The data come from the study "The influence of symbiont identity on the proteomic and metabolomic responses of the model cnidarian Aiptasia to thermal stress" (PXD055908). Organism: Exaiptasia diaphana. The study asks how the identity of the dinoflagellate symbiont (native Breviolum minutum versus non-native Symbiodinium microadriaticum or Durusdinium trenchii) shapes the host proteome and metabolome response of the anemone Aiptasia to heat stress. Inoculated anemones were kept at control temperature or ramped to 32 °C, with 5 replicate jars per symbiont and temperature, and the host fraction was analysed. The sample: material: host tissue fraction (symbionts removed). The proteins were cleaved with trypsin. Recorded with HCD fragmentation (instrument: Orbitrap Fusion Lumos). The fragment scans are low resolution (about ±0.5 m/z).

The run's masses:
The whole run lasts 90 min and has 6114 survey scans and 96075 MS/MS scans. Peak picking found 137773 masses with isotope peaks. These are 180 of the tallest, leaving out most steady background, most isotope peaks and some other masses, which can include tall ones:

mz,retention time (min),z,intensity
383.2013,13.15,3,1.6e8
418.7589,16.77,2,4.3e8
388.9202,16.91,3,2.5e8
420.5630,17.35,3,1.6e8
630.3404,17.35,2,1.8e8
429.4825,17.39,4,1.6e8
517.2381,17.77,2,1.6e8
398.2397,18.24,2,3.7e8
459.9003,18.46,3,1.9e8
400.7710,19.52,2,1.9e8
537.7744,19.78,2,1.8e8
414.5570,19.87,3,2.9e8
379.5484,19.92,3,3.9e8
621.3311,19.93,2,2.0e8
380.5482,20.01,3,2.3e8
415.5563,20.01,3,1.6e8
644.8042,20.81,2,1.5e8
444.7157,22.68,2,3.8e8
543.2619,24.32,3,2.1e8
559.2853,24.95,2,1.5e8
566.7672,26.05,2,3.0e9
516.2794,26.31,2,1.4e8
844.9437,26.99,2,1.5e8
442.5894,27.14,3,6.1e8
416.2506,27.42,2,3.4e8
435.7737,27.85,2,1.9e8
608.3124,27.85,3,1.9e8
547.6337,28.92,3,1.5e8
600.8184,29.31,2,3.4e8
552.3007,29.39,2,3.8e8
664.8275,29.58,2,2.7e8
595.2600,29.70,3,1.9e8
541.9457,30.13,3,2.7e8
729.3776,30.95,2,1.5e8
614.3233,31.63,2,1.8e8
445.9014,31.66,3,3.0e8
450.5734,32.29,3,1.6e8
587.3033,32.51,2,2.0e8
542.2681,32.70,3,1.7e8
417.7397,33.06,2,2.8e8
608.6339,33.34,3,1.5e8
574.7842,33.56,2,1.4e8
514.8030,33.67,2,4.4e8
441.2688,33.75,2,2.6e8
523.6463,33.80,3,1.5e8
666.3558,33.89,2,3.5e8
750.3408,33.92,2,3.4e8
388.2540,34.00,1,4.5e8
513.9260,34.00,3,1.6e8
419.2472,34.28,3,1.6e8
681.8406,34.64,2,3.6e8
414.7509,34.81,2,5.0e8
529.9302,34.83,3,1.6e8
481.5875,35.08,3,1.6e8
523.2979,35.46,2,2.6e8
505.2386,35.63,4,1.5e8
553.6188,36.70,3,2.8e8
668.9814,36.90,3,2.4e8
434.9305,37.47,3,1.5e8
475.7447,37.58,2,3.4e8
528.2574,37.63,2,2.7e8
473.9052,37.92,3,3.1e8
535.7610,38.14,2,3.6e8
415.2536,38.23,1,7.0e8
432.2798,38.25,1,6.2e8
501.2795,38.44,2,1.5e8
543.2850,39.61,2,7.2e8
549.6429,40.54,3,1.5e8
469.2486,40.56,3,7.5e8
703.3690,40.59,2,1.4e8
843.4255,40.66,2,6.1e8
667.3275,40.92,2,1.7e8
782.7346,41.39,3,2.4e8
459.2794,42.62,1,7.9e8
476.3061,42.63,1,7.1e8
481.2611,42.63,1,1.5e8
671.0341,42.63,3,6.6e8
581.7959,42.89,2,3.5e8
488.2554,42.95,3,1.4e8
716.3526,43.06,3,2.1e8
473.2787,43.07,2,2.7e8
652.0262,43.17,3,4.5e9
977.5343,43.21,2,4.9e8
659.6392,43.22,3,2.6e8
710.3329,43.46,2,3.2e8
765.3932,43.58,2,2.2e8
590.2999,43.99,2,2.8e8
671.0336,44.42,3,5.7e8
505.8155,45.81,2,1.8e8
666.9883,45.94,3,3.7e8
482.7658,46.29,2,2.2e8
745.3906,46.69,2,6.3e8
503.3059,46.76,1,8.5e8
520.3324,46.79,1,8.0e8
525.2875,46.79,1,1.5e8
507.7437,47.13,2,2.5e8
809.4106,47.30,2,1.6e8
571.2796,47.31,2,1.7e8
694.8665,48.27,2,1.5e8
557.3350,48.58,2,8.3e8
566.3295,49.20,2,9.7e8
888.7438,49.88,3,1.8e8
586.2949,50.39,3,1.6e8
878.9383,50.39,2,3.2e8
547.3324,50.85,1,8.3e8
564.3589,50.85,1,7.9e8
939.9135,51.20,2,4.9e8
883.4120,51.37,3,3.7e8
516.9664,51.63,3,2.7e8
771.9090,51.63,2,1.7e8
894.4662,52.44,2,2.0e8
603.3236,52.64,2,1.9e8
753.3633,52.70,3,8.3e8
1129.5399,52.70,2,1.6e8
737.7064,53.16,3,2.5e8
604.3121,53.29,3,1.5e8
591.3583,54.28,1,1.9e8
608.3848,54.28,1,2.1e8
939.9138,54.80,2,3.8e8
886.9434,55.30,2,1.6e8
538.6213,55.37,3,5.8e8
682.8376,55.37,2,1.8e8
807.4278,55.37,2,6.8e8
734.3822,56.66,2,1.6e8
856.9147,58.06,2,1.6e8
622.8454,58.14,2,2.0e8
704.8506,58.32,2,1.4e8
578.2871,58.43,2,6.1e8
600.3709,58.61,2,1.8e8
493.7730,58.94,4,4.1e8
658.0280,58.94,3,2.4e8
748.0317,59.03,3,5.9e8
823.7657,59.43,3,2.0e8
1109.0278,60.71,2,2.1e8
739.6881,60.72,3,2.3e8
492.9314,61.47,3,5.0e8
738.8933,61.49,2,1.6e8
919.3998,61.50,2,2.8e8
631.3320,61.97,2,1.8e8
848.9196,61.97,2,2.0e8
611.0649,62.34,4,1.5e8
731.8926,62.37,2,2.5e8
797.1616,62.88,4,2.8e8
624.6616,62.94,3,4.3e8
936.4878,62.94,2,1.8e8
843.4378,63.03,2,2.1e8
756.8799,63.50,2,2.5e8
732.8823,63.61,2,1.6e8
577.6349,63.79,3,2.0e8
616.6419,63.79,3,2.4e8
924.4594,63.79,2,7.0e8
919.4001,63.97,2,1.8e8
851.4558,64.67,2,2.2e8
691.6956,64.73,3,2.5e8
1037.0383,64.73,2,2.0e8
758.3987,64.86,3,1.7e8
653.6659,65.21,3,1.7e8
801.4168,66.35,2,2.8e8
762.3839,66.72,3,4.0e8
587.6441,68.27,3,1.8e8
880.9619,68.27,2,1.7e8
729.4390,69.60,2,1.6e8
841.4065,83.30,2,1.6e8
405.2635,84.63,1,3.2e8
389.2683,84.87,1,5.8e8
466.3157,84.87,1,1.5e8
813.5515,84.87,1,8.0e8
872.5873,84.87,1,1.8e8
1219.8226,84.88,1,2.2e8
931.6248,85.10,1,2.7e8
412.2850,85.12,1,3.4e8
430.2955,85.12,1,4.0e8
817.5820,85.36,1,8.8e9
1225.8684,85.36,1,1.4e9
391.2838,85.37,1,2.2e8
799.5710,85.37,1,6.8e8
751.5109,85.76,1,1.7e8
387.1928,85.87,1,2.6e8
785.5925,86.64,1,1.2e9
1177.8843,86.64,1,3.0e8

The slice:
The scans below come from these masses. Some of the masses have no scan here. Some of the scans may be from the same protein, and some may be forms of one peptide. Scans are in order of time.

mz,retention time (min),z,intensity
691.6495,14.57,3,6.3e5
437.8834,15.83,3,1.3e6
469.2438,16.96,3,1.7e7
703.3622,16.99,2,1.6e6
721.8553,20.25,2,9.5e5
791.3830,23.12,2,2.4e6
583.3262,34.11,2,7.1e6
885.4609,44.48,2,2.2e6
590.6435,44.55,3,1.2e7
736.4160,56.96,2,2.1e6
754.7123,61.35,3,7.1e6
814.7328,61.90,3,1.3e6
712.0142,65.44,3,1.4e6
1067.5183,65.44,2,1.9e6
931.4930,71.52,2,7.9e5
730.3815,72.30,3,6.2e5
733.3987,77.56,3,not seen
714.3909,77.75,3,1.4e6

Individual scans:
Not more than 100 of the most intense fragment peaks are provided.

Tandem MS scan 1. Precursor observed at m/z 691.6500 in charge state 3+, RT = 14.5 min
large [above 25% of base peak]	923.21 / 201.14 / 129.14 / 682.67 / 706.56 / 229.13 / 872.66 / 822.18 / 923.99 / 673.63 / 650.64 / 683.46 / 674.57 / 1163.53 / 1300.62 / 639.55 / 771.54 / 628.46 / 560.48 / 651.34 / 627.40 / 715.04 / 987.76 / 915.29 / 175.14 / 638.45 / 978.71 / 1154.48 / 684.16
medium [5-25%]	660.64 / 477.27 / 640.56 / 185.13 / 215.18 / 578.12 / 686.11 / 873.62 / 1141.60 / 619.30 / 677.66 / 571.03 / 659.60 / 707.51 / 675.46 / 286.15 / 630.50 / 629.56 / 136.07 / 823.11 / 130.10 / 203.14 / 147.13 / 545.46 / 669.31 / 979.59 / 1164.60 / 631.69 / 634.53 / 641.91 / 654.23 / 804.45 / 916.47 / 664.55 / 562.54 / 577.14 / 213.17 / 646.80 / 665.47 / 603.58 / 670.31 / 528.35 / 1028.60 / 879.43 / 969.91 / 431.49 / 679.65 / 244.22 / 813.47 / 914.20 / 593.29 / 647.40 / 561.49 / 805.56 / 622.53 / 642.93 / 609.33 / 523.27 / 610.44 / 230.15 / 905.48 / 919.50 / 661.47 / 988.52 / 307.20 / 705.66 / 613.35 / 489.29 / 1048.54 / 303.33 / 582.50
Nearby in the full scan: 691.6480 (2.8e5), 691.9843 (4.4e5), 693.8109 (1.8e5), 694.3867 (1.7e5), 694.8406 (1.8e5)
Best candidate: VETTTIQHDEDEDEKQR (very high)
Identified fragments:
175.14	y1
201.14	a2
229.13	b2
286.15	y2-17
303.33	y2
560.48	y4
561.49	y4 isotope
582.50	y9(2+)
627.40	b6-18
650.64	y10(2+)
715.04	y11(2+)
771.54	y12(2+)
804.45	y6
822.18	y13(2+) or b14(2+)
872.66	y14(2+)
919.50	y7
923.21	y15(2+)
987.76	y16(2+)
1048.54	y8
1154.48	b10
1163.53	y9
1164.60	y9 isotope
1300.62	y10

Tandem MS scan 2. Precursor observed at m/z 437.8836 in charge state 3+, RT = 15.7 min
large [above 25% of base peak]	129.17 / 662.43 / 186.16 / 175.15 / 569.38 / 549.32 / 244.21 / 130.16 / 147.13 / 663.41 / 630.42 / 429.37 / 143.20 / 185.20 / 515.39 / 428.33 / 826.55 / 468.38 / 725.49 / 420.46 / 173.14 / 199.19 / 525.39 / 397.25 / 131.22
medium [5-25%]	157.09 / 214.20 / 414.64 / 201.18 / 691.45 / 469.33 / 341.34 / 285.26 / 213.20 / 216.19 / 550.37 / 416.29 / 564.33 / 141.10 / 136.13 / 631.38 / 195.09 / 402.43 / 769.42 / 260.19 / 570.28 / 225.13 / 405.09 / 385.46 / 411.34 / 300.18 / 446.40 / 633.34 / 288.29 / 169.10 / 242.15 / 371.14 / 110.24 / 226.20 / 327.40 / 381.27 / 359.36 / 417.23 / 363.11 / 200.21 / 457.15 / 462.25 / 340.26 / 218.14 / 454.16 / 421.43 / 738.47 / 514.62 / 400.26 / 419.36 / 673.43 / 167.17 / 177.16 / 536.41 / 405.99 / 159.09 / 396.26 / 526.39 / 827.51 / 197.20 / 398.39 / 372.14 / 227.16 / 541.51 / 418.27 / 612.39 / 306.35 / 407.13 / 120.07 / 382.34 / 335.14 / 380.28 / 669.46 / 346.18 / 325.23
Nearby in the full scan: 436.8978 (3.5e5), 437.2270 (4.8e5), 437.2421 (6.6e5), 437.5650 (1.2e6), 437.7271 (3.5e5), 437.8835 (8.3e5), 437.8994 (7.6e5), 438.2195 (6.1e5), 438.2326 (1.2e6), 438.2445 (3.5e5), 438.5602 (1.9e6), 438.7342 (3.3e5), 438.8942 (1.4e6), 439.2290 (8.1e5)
Best candidate: unassigned

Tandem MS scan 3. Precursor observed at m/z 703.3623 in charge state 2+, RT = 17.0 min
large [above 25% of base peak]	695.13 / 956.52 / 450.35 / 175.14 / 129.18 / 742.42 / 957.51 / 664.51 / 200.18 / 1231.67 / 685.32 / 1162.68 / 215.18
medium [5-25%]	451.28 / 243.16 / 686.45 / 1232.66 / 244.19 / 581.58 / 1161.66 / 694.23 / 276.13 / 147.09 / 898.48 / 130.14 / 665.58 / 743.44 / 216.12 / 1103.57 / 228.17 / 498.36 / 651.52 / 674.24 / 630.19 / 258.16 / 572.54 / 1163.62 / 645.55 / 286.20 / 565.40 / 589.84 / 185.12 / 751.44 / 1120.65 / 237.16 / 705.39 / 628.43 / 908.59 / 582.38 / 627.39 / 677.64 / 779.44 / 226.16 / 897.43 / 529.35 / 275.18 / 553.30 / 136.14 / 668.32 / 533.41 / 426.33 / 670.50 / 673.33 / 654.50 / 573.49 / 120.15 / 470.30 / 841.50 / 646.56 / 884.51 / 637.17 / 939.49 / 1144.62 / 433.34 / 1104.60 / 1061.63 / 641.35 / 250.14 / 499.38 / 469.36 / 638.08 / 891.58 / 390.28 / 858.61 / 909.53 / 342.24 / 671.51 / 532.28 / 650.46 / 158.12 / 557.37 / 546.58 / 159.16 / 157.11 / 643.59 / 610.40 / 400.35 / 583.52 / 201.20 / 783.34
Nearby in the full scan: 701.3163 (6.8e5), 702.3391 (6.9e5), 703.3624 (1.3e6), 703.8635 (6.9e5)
Best candidate: NINREDVDFKR (very high)
Identified fragments:
120.15	immonium F
157.11	y1-18
158.12	y1-17
175.14	y1
200.18	a2
228.17	b2
286.20	y2-17
342.24	b3
390.28	y6(2+)
433.34	y3-17
450.35	y3
451.28	y3 isotope
470.30	a4
498.36	b4
565.40	y4
589.84	y9(2+)
610.40	b5-17
627.39	b5
664.51	y5
665.58	y5 isotope
742.42	b6
743.44	b6 isotope
779.44	y6
841.50	b7
891.58	y7-17
908.59	y7
939.49	b8-17
956.52	b8
957.51	b8 isotope
1103.57	b9
1104.60	b9 isotope
1161.66	y9-17
1231.67	b10
1232.66	b10 isotope

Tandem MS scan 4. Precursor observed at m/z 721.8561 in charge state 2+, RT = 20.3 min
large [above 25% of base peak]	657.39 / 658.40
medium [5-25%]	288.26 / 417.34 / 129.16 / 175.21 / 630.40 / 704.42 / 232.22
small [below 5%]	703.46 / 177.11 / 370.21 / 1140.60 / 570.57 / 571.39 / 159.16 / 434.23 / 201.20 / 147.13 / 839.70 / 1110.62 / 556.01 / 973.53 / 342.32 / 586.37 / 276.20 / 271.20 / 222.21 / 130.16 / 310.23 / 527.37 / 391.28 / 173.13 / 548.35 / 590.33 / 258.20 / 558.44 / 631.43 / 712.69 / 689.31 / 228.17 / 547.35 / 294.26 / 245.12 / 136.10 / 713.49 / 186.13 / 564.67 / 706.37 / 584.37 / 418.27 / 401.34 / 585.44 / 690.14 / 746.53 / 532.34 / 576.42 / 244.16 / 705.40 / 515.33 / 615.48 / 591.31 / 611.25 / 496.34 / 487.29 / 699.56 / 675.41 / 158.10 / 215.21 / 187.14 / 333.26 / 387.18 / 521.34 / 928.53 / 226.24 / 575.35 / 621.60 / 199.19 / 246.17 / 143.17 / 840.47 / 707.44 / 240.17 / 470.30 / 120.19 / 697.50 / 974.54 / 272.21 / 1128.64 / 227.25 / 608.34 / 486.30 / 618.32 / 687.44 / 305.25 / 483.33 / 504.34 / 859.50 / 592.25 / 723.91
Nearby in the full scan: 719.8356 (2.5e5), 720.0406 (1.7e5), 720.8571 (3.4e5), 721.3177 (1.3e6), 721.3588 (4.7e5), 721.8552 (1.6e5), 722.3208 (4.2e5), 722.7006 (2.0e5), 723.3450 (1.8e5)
Best candidate: no confident match

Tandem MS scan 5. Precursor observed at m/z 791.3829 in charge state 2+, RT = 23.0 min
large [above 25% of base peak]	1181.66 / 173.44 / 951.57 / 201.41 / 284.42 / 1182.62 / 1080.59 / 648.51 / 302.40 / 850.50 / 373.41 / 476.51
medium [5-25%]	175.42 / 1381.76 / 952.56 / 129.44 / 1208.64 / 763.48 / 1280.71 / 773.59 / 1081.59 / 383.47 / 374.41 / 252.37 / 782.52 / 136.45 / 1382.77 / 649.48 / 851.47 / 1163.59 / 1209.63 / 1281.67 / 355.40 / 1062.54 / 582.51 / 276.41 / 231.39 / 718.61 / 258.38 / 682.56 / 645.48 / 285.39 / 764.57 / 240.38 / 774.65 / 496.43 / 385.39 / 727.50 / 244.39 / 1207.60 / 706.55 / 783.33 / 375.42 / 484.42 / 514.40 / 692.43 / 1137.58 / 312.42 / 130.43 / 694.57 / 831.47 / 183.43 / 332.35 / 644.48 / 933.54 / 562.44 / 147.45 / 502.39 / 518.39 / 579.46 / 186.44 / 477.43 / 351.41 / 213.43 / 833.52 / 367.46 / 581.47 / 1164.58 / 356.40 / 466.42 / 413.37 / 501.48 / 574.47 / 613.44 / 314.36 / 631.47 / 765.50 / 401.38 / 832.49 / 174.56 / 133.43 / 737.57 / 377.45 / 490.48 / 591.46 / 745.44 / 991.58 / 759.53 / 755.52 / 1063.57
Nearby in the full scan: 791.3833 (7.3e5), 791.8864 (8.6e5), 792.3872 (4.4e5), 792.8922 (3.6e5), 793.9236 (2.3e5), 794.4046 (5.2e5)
Best candidate: TVTVTETSDGDTVTR (very high)
Identified fragments:
173.44	a2
175.42	y1
201.41	b2
258.38	y2-18
276.41	y2
284.42	b3-18
302.40	b3
373.41	a4 or y7-18(2+)
383.47	b4-18
401.38	b4
476.51	y4 or y9(2+)
484.42	b5-18
502.39	b5
574.47	y5-17
582.51	y11-18(2+)
591.46	y5
613.44	b6-18
648.51	y6
649.48	y6 isotope
682.56	y13-18(2+)
745.44	y7-18
763.48	y7
764.57	y7 isotope
782.52	precursor-18(2+)
833.52	y8-17
850.50	y8
851.47	y8 isotope
933.54	y9-18
951.57	y9
952.56	y9 isotope
991.58	b10
1062.54	y10-18
1080.59	y10
1081.59	y10 isotope
1163.59	y11-18
1181.66	y11
1182.62	y11 isotope
1207.60	b12
1280.71	y12
1281.67	y12 isotope
1381.76	y13
1382.77	y13 isotope

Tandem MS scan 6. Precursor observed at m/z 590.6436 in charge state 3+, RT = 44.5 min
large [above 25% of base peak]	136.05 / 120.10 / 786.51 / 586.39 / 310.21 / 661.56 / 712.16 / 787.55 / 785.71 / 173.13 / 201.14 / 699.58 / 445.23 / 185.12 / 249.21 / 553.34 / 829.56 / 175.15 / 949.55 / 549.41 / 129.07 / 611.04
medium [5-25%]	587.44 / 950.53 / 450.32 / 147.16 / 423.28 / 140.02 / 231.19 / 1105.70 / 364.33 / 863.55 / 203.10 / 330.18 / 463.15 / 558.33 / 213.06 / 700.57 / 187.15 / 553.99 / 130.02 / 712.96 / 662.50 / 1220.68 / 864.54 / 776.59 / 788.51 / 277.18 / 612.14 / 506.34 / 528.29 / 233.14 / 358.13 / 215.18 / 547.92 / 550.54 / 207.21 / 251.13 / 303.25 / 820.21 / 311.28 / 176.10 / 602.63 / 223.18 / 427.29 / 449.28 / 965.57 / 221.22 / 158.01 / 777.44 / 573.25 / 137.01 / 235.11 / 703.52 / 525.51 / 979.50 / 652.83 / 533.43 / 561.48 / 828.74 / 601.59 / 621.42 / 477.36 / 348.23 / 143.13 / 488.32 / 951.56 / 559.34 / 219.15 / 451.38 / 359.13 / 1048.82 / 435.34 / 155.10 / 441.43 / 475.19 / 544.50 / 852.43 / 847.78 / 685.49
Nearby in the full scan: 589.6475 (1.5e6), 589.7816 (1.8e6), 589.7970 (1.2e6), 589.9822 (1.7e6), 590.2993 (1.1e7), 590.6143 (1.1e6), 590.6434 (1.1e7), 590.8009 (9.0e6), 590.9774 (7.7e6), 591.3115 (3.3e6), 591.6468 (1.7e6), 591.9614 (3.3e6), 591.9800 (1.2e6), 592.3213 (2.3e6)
Best candidate: LSFTTDGGQSNLVFKR (very high)
Identified fragments:
120.10	immonium F
173.13	a2
175.15	y1
201.14	b2
303.25	y2
330.18	b3-18
348.23	b3
449.28	b4
450.32	y3
451.38	y3 isotope
549.41	y4
550.54	y4 isotope
553.34	y10(2+) or y15(3+)
611.04	y11(2+)
661.56	y12(2+)
712.16	y13(2+)
776.59	y6
785.71	y14(2+)
863.55	y7
1105.70	y10
1220.68	y11

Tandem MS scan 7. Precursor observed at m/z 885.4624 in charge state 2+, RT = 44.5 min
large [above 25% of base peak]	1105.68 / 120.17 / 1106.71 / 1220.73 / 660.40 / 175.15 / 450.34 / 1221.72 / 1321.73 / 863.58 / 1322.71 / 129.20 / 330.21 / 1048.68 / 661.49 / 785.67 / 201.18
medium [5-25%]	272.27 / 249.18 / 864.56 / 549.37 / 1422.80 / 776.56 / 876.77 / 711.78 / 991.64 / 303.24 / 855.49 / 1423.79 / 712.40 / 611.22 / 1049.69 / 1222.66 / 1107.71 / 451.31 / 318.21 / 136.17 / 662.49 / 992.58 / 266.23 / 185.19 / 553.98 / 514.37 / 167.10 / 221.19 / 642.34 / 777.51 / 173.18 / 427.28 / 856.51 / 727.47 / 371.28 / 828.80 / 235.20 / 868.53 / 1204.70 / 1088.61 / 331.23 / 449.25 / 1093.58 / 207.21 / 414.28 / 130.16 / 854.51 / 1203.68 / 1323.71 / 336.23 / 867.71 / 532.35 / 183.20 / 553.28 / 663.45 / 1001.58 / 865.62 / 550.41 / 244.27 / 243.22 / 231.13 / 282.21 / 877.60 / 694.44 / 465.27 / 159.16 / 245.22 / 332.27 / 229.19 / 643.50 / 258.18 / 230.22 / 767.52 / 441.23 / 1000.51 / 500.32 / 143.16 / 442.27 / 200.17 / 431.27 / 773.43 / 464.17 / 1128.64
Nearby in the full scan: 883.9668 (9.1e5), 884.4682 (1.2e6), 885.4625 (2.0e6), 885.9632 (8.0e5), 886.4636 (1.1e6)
Same neutral mass as scan 6, in a different charge state and at about the same time. Recurring here: scan 6's y2, y3, y4, y6, y7, y10, y11 and y14(2+).
Best candidate: LSFTTDGGQSNLVFKR (very high)
Identified fragments:
120.17	immonium F
173.18	a2
175.15	y1
183.20	b2-18
201.18	b2
303.24	y2
330.21	b3-18
431.27	b4-18
449.25	b4
450.34	y3
451.31	y3 isotope
532.35	b5-18 or y4-17
549.37	y4
662.49	y5
694.44	a7
776.56	y6
777.51	y6 isotope
785.67	y14(2+)
863.58	y7
864.56	y7 isotope
876.77	precursor-18(2+)
991.64	y8
1048.68	y9
1049.69	y9 isotope
1088.61	y10-17
1105.68	y10
1106.71	y10 isotope
1203.68	b12-18 or y11-17
1220.73	y11
1321.73	y12
1322.71	y12 isotope
1422.80	y13
1423.79	y13 isotope

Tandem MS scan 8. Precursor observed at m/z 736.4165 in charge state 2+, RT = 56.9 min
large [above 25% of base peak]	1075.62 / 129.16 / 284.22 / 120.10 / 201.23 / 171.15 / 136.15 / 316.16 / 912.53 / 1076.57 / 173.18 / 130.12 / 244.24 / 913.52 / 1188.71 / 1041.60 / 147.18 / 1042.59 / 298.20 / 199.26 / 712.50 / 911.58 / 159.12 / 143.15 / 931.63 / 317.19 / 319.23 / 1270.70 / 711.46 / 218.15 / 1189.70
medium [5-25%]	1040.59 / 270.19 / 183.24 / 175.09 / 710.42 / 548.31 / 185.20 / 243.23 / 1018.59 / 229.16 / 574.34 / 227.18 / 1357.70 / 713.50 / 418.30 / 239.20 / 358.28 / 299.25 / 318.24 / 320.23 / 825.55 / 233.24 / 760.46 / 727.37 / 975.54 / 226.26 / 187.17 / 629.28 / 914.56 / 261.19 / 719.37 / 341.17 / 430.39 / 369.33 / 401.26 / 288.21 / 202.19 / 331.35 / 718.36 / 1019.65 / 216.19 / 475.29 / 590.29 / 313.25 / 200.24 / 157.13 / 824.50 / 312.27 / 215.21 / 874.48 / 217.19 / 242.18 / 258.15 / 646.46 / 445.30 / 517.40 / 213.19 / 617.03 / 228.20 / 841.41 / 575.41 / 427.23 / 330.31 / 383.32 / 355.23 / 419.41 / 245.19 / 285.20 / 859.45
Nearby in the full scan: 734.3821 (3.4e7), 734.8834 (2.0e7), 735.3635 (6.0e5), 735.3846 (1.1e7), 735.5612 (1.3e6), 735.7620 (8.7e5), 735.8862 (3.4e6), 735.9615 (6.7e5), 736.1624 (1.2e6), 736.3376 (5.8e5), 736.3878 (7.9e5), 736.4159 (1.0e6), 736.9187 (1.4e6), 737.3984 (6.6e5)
Best candidate: VAIIGSGNWGSVIAK (very high)
Identified fragments:
129.16	y1-18
143.15	a2
147.18	y1
159.12	immonium W
171.15	b2
201.23	y2-17
218.15	y2
284.22	b3
313.25	y3-18
331.35	y3
369.33	a4
430.39	y4
517.40	y5
574.34	y6
712.50	b8
727.37	precursor-18(2+)
760.46	y7
874.48	y8
931.63	y9
1018.59	y10
1019.65	y10 isotope
1075.62	y11
1076.57	y11 isotope
1188.71	y12
1189.70	y12 isotope

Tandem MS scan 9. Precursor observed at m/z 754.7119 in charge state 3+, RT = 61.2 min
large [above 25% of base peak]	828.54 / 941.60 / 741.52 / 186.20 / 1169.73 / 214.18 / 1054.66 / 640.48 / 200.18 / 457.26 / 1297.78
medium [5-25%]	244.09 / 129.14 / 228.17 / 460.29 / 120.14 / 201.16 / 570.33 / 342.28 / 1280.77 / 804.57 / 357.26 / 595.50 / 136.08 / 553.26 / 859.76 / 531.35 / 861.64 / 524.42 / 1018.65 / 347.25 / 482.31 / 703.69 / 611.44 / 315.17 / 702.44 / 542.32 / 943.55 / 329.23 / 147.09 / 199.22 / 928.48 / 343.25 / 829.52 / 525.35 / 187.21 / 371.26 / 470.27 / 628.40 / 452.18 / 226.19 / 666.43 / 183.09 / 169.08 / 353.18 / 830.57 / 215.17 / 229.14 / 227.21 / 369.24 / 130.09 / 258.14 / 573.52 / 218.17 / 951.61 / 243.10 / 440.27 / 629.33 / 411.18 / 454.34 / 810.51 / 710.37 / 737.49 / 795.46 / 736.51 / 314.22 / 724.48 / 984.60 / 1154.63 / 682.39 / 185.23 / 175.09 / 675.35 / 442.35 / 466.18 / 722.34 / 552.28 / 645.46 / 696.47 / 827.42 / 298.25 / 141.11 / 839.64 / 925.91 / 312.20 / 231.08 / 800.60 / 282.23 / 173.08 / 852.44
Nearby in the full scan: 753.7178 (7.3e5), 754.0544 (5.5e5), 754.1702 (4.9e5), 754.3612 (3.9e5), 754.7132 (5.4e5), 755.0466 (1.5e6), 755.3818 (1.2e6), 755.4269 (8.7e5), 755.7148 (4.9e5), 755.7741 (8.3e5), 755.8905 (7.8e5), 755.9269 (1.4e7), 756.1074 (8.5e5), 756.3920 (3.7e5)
Best candidate: NLGQELGFTDDELQEIANKK (very high)
Identified fragments:
120.14	immonium F
129.14	y1-18
147.09	y1
200.18	a2
228.17	b2
258.14	y2-17
371.26	y3-18
442.35	y4-18
460.29	y4
542.32	b5
573.52	y5
702.44	y6 or y12(2+)
804.57	y14(2+)
928.48	b17-18(2+)
943.55	y8
1054.66	y9-18

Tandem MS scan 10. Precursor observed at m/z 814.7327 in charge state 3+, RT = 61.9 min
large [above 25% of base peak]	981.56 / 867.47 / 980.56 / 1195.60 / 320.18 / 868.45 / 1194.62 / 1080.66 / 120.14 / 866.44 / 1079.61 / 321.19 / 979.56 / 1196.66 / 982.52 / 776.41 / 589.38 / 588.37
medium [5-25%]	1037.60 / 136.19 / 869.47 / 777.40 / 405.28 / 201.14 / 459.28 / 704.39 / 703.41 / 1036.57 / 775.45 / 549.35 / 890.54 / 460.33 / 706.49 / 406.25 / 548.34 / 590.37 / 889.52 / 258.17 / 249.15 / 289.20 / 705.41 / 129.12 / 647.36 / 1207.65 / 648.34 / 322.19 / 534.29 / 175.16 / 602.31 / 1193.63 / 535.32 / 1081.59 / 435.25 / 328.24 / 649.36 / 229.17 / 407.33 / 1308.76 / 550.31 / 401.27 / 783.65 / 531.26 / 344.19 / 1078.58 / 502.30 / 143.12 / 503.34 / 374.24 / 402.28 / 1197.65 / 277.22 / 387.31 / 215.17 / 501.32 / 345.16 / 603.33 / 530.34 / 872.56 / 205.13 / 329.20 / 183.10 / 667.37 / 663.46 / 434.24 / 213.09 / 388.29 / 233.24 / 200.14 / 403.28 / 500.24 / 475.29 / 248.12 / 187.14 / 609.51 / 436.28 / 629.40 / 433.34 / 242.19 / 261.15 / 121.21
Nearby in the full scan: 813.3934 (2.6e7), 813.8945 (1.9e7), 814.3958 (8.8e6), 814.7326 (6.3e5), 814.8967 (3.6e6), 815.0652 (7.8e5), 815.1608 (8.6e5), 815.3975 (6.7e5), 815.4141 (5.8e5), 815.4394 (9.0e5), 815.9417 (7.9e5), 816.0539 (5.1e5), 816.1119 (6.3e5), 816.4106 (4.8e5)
Best candidate: none found

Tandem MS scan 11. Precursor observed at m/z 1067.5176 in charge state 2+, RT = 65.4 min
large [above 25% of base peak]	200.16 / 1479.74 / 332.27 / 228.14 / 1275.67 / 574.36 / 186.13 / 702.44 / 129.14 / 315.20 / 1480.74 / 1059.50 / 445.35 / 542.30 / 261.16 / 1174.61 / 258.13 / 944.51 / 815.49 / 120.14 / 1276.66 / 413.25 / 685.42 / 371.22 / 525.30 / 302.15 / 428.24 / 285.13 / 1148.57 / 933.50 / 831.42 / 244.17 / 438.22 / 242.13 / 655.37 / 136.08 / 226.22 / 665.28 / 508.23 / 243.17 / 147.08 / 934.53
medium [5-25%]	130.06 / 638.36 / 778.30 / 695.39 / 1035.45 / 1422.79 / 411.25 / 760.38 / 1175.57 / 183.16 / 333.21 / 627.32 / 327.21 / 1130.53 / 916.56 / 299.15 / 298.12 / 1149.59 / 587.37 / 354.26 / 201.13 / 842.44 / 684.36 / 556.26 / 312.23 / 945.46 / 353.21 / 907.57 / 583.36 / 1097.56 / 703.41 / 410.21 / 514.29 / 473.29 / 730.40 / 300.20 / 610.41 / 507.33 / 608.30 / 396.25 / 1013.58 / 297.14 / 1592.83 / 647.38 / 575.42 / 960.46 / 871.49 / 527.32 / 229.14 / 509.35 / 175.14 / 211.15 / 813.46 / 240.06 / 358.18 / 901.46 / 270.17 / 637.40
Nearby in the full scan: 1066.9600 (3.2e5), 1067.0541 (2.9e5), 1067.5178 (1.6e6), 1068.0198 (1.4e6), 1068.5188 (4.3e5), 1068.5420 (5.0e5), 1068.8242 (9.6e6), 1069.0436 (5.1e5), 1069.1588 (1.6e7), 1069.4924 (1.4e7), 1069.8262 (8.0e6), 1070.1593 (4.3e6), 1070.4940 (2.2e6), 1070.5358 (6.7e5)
Relative to scan 9, the neutral mass is about 128.09 Da lighter. Shared peaks include that scan's b2, b5 and y1. Moved by the same mass: that scan's y4 to 332.27 (y3 here), y5 to 445.35 (y4 here), y8 to 815.49 (y7 here).
Best candidate: NLGQELGFTDDELQEIANK (very high)
Identified fragments:
120.14	immonium F
129.14	y1-18
147.08	y1
200.16	a2
211.15	b2-17
228.14	b2
244.17	y2-17
261.16	y2
285.13	b3
315.20	y3-17
332.27	y3
396.25	b4-17
413.25	b4
428.24	y4-17
445.35	y4
514.29	a5
525.30	b5-17
542.30	b5
574.36	y5
575.42	y5 isotope
627.32	a6
637.40	b6-18
638.36	b6-17
655.37	b6
684.36	a7 or y6-18
685.42	y6-17
695.39	b7-17
702.44	y6
703.41	y6 isotope
815.49	y7
831.42	a8
842.44	b8-17
944.51	y8
945.46	y8 isotope
960.46	b9
1059.50	y9
1174.61	y10
1175.57	y10 isotope
1275.67	y11
1276.66	y11 isotope
1422.79	y12
1479.74	y13
1480.74	y13 isotope
1592.83	y14

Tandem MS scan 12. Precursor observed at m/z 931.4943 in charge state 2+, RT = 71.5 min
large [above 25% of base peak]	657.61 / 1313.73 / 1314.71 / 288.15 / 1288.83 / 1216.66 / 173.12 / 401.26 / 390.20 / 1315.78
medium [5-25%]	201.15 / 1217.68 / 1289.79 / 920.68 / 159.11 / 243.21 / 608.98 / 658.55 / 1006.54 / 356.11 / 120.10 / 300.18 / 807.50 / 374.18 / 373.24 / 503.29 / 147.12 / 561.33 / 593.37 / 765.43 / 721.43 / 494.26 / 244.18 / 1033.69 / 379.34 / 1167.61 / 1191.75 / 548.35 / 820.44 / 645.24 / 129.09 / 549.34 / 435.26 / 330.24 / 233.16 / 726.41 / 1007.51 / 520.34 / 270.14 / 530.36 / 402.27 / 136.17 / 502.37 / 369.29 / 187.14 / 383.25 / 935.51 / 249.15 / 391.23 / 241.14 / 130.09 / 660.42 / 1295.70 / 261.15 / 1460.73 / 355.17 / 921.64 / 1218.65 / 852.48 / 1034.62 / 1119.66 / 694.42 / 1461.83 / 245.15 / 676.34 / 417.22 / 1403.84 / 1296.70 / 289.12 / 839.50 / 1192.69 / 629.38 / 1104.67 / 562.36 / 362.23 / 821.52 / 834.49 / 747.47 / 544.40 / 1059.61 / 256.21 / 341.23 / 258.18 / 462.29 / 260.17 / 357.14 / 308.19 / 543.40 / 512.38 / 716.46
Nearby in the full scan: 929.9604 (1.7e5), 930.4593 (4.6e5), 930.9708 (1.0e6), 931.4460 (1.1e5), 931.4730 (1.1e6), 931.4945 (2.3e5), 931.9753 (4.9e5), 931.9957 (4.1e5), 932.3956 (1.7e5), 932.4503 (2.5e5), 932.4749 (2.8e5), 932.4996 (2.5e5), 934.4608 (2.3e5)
Best candidate: SIEEDPSAILFVTDVVK (high)
Identified fragments:
120.10	immonium F
129.09	y1-18
147.12	y1
173.12	a2
201.15	b2
330.24	b3
543.40	y5-18
561.33	y5
645.24	y12(2+)
660.42	y6
807.50	y7
920.68	y8
921.64	y8 isotope
1033.69	y9
1034.62	y9 isotope
1104.67	y10
1191.75	y11
1192.69	y11 isotope
1288.83	y12
1289.79	y12 isotope
1403.84	y13

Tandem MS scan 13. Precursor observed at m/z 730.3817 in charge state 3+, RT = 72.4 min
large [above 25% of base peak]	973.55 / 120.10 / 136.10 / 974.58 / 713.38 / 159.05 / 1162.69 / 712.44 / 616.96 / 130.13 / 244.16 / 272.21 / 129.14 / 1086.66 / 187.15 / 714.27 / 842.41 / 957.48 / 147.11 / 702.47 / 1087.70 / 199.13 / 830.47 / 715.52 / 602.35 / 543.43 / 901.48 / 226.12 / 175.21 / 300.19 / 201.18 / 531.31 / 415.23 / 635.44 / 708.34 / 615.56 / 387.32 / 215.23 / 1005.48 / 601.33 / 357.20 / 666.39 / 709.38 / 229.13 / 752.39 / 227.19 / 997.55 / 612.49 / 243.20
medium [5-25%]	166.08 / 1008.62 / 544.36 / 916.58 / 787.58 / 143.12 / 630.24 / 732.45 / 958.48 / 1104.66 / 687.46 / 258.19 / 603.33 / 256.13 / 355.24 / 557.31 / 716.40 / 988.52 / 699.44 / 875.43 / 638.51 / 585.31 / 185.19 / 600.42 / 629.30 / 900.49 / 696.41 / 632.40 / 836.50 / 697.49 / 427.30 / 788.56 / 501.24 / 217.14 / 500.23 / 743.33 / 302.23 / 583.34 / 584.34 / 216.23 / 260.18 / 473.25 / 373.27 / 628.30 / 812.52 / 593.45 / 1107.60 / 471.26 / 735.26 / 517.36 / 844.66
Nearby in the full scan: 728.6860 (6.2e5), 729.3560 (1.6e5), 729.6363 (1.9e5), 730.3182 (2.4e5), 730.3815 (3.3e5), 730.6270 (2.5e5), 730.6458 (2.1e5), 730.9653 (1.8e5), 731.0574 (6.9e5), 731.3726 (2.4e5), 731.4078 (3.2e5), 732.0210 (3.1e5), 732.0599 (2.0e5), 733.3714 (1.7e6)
Best candidate: DALGLSEVSVLM[+15.9949]GANLAGEVAR picked at isotope +1 (very high)
Identified fragments:
159.05	a2
175.21	y1
187.15	b2
272.21	a3
300.19	b3
357.20	b4
531.31	y5
557.31	b6
584.34	y6-18
585.31	y6-17
602.35	y6
702.47	y14(2+)
715.52	y7
900.49	y9
916.58	y18(2+)
957.48	y10
958.48	y10 isotope
1104.66	y11

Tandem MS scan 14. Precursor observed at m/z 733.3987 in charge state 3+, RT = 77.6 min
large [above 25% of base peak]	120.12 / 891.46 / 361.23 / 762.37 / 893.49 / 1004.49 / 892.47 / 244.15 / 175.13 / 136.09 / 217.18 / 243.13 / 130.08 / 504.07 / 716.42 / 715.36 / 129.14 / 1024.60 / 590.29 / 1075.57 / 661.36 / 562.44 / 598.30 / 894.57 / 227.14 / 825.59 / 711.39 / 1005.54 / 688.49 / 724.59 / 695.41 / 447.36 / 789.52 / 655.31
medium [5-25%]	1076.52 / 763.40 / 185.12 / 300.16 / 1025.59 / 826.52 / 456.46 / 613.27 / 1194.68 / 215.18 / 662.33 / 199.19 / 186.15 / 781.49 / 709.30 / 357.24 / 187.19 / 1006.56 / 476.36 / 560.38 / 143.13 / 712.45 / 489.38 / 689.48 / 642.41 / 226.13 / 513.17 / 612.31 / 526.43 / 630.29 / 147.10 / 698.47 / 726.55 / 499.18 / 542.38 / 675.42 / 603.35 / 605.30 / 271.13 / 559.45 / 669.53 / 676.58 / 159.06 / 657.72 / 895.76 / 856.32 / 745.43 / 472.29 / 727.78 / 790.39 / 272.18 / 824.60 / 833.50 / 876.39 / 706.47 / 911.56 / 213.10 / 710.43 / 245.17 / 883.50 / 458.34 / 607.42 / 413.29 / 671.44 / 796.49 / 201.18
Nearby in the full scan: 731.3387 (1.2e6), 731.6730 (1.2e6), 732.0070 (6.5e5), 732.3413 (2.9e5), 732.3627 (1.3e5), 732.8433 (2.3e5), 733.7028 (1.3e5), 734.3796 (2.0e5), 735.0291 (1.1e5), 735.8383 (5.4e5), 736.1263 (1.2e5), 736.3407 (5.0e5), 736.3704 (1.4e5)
Best candidate: [+57.0215]-KLPDSLLSLVALETANDWR (very low) / KLPD[+57.0215]SLLSLVALETANDWR (very low)
Identified fragments (top candidate):
159.06	immonium W
175.13	y1
361.23	y2
456.46	b8(2+)
476.36	y3
562.44	b10(2+)
590.29	y4
598.30	b5
661.36	y5
711.39	b6
762.37	y6
763.40	y6 isotope
824.60	b7
883.50	a8
891.46	y7
892.47	y7 isotope
911.56	b8
1004.49	y8
1005.54	y8 isotope
1024.60	b9
1025.59	b9 isotope
1075.57	y9
1076.52	y9 isotope
1194.68	b11

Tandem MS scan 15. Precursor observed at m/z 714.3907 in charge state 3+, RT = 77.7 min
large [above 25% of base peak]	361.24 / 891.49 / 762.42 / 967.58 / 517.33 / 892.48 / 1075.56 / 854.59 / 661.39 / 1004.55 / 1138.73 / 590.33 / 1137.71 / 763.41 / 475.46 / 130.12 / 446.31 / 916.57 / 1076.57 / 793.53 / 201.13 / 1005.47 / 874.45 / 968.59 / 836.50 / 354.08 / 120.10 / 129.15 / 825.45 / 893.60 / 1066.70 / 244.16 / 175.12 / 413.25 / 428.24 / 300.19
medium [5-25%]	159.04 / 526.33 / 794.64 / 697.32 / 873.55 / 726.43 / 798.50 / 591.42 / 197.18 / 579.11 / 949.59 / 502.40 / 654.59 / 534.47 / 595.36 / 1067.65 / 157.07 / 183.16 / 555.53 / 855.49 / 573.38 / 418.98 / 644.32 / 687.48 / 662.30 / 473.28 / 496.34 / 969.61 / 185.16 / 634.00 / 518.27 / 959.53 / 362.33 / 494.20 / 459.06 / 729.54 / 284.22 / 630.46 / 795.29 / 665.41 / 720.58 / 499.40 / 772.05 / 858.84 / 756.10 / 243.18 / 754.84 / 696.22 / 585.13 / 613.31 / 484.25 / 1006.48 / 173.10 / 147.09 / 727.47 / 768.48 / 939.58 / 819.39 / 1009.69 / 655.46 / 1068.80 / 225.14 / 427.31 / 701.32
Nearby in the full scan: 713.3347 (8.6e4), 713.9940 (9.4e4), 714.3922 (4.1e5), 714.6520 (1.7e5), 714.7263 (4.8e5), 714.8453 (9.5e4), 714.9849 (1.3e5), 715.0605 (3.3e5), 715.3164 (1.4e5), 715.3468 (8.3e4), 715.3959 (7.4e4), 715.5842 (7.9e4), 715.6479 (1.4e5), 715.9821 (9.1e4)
Best candidate: KLPDSLLSLVALETANDWR (very high)
Identified fragments:
159.04	immonium W
175.12	y1
361.24	y2
362.33	y2 isotope
446.31	y7(2+)
590.33	y4
644.32	y5-17 or y11(2+)
661.39	y5
662.30	y5 isotope
762.42	y6
763.41	y6 isotope
836.50	b8-18
854.59	b8
855.49	b8 isotope
891.49	y7
892.48	y7 isotope
949.59	b9-18
967.58	b9
968.59	b9 isotope
1004.55	y8
1005.47	y8 isotope
1066.70	b10
1067.65	b10 isotope
1075.56	y9
1076.57	y9 isotope
1137.71	b11

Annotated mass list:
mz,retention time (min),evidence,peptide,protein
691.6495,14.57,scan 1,VETTTIQHDEDEDEKQR,Ankyrin (A0A913WWW2)
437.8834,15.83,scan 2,unassigned,-
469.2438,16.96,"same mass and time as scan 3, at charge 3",NINREDVDFKR,Ankyrin (A0A913WWW2)
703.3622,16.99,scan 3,NINREDVDFKR,Ankyrin (A0A913WWW2)
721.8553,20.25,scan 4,unassigned,-
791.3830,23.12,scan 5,TVTVTETSDGDTVTR,Ankyrin (A0A913WWW2)
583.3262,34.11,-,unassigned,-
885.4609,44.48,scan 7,LSFTTDGGQSNLVFKR,DOMON domain-containing protein (A0A913WWY9)
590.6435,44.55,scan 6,LSFTTDGGQSNLVFKR,DOMON domain-containing protein (A0A913WWY9)
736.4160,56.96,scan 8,VAIIGSGNWGSVIAK,Glycerol-3-phosphate dehydrogenase [NAD(+)] (A0A913Y9H1)
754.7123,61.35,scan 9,NLGQELGFTDDELQEIANKK,Ankyrin (A0A913WWW2)
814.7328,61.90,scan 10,unassigned,-
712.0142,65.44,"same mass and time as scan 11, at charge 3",NLGQELGFTDDELQEIANK,Ankyrin (A0A913WWW2)
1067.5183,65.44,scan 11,NLGQELGFTDDELQEIANK,Ankyrin (A0A913WWW2)
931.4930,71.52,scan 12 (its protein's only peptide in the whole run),SIEEDPSAILFVTDVVK,Enolase-phosphatase E1 (A0A913X7V8) (rests on one peptide)
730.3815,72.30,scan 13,DALGLSEVSVLM[+15.9949]GANLAGEVAR picked at isotope +1,Glycerol-3-phosphate dehydrogenase [NAD(+)] (A0A913Y9H1)
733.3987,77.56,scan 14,[+57.0215]-KLPDSLLSLVALETANDWR (only a guess),"Ankyrin (A0A913WWW2), if the peptide is right"
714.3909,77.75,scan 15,KLPDSLLSLVALETANDWR,Ankyrin (A0A913WWW2)

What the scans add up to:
- Scans 1, 3, 5, 9, 11 and 15: 6 peptides of Ankyrin (A0A913WWW2). These scans cover residues 1409-1447, 1481-1491 and 1595-1626 of its 1657 residues. Scan 14 may belong here too.
- Scans 8 and 13: 2 peptides of Glycerol-3-phosphate dehydrogenase [NAD(+)] (A0A913Y9H1). These scans cover residues 9-23 and 183-204 of its 391 residues.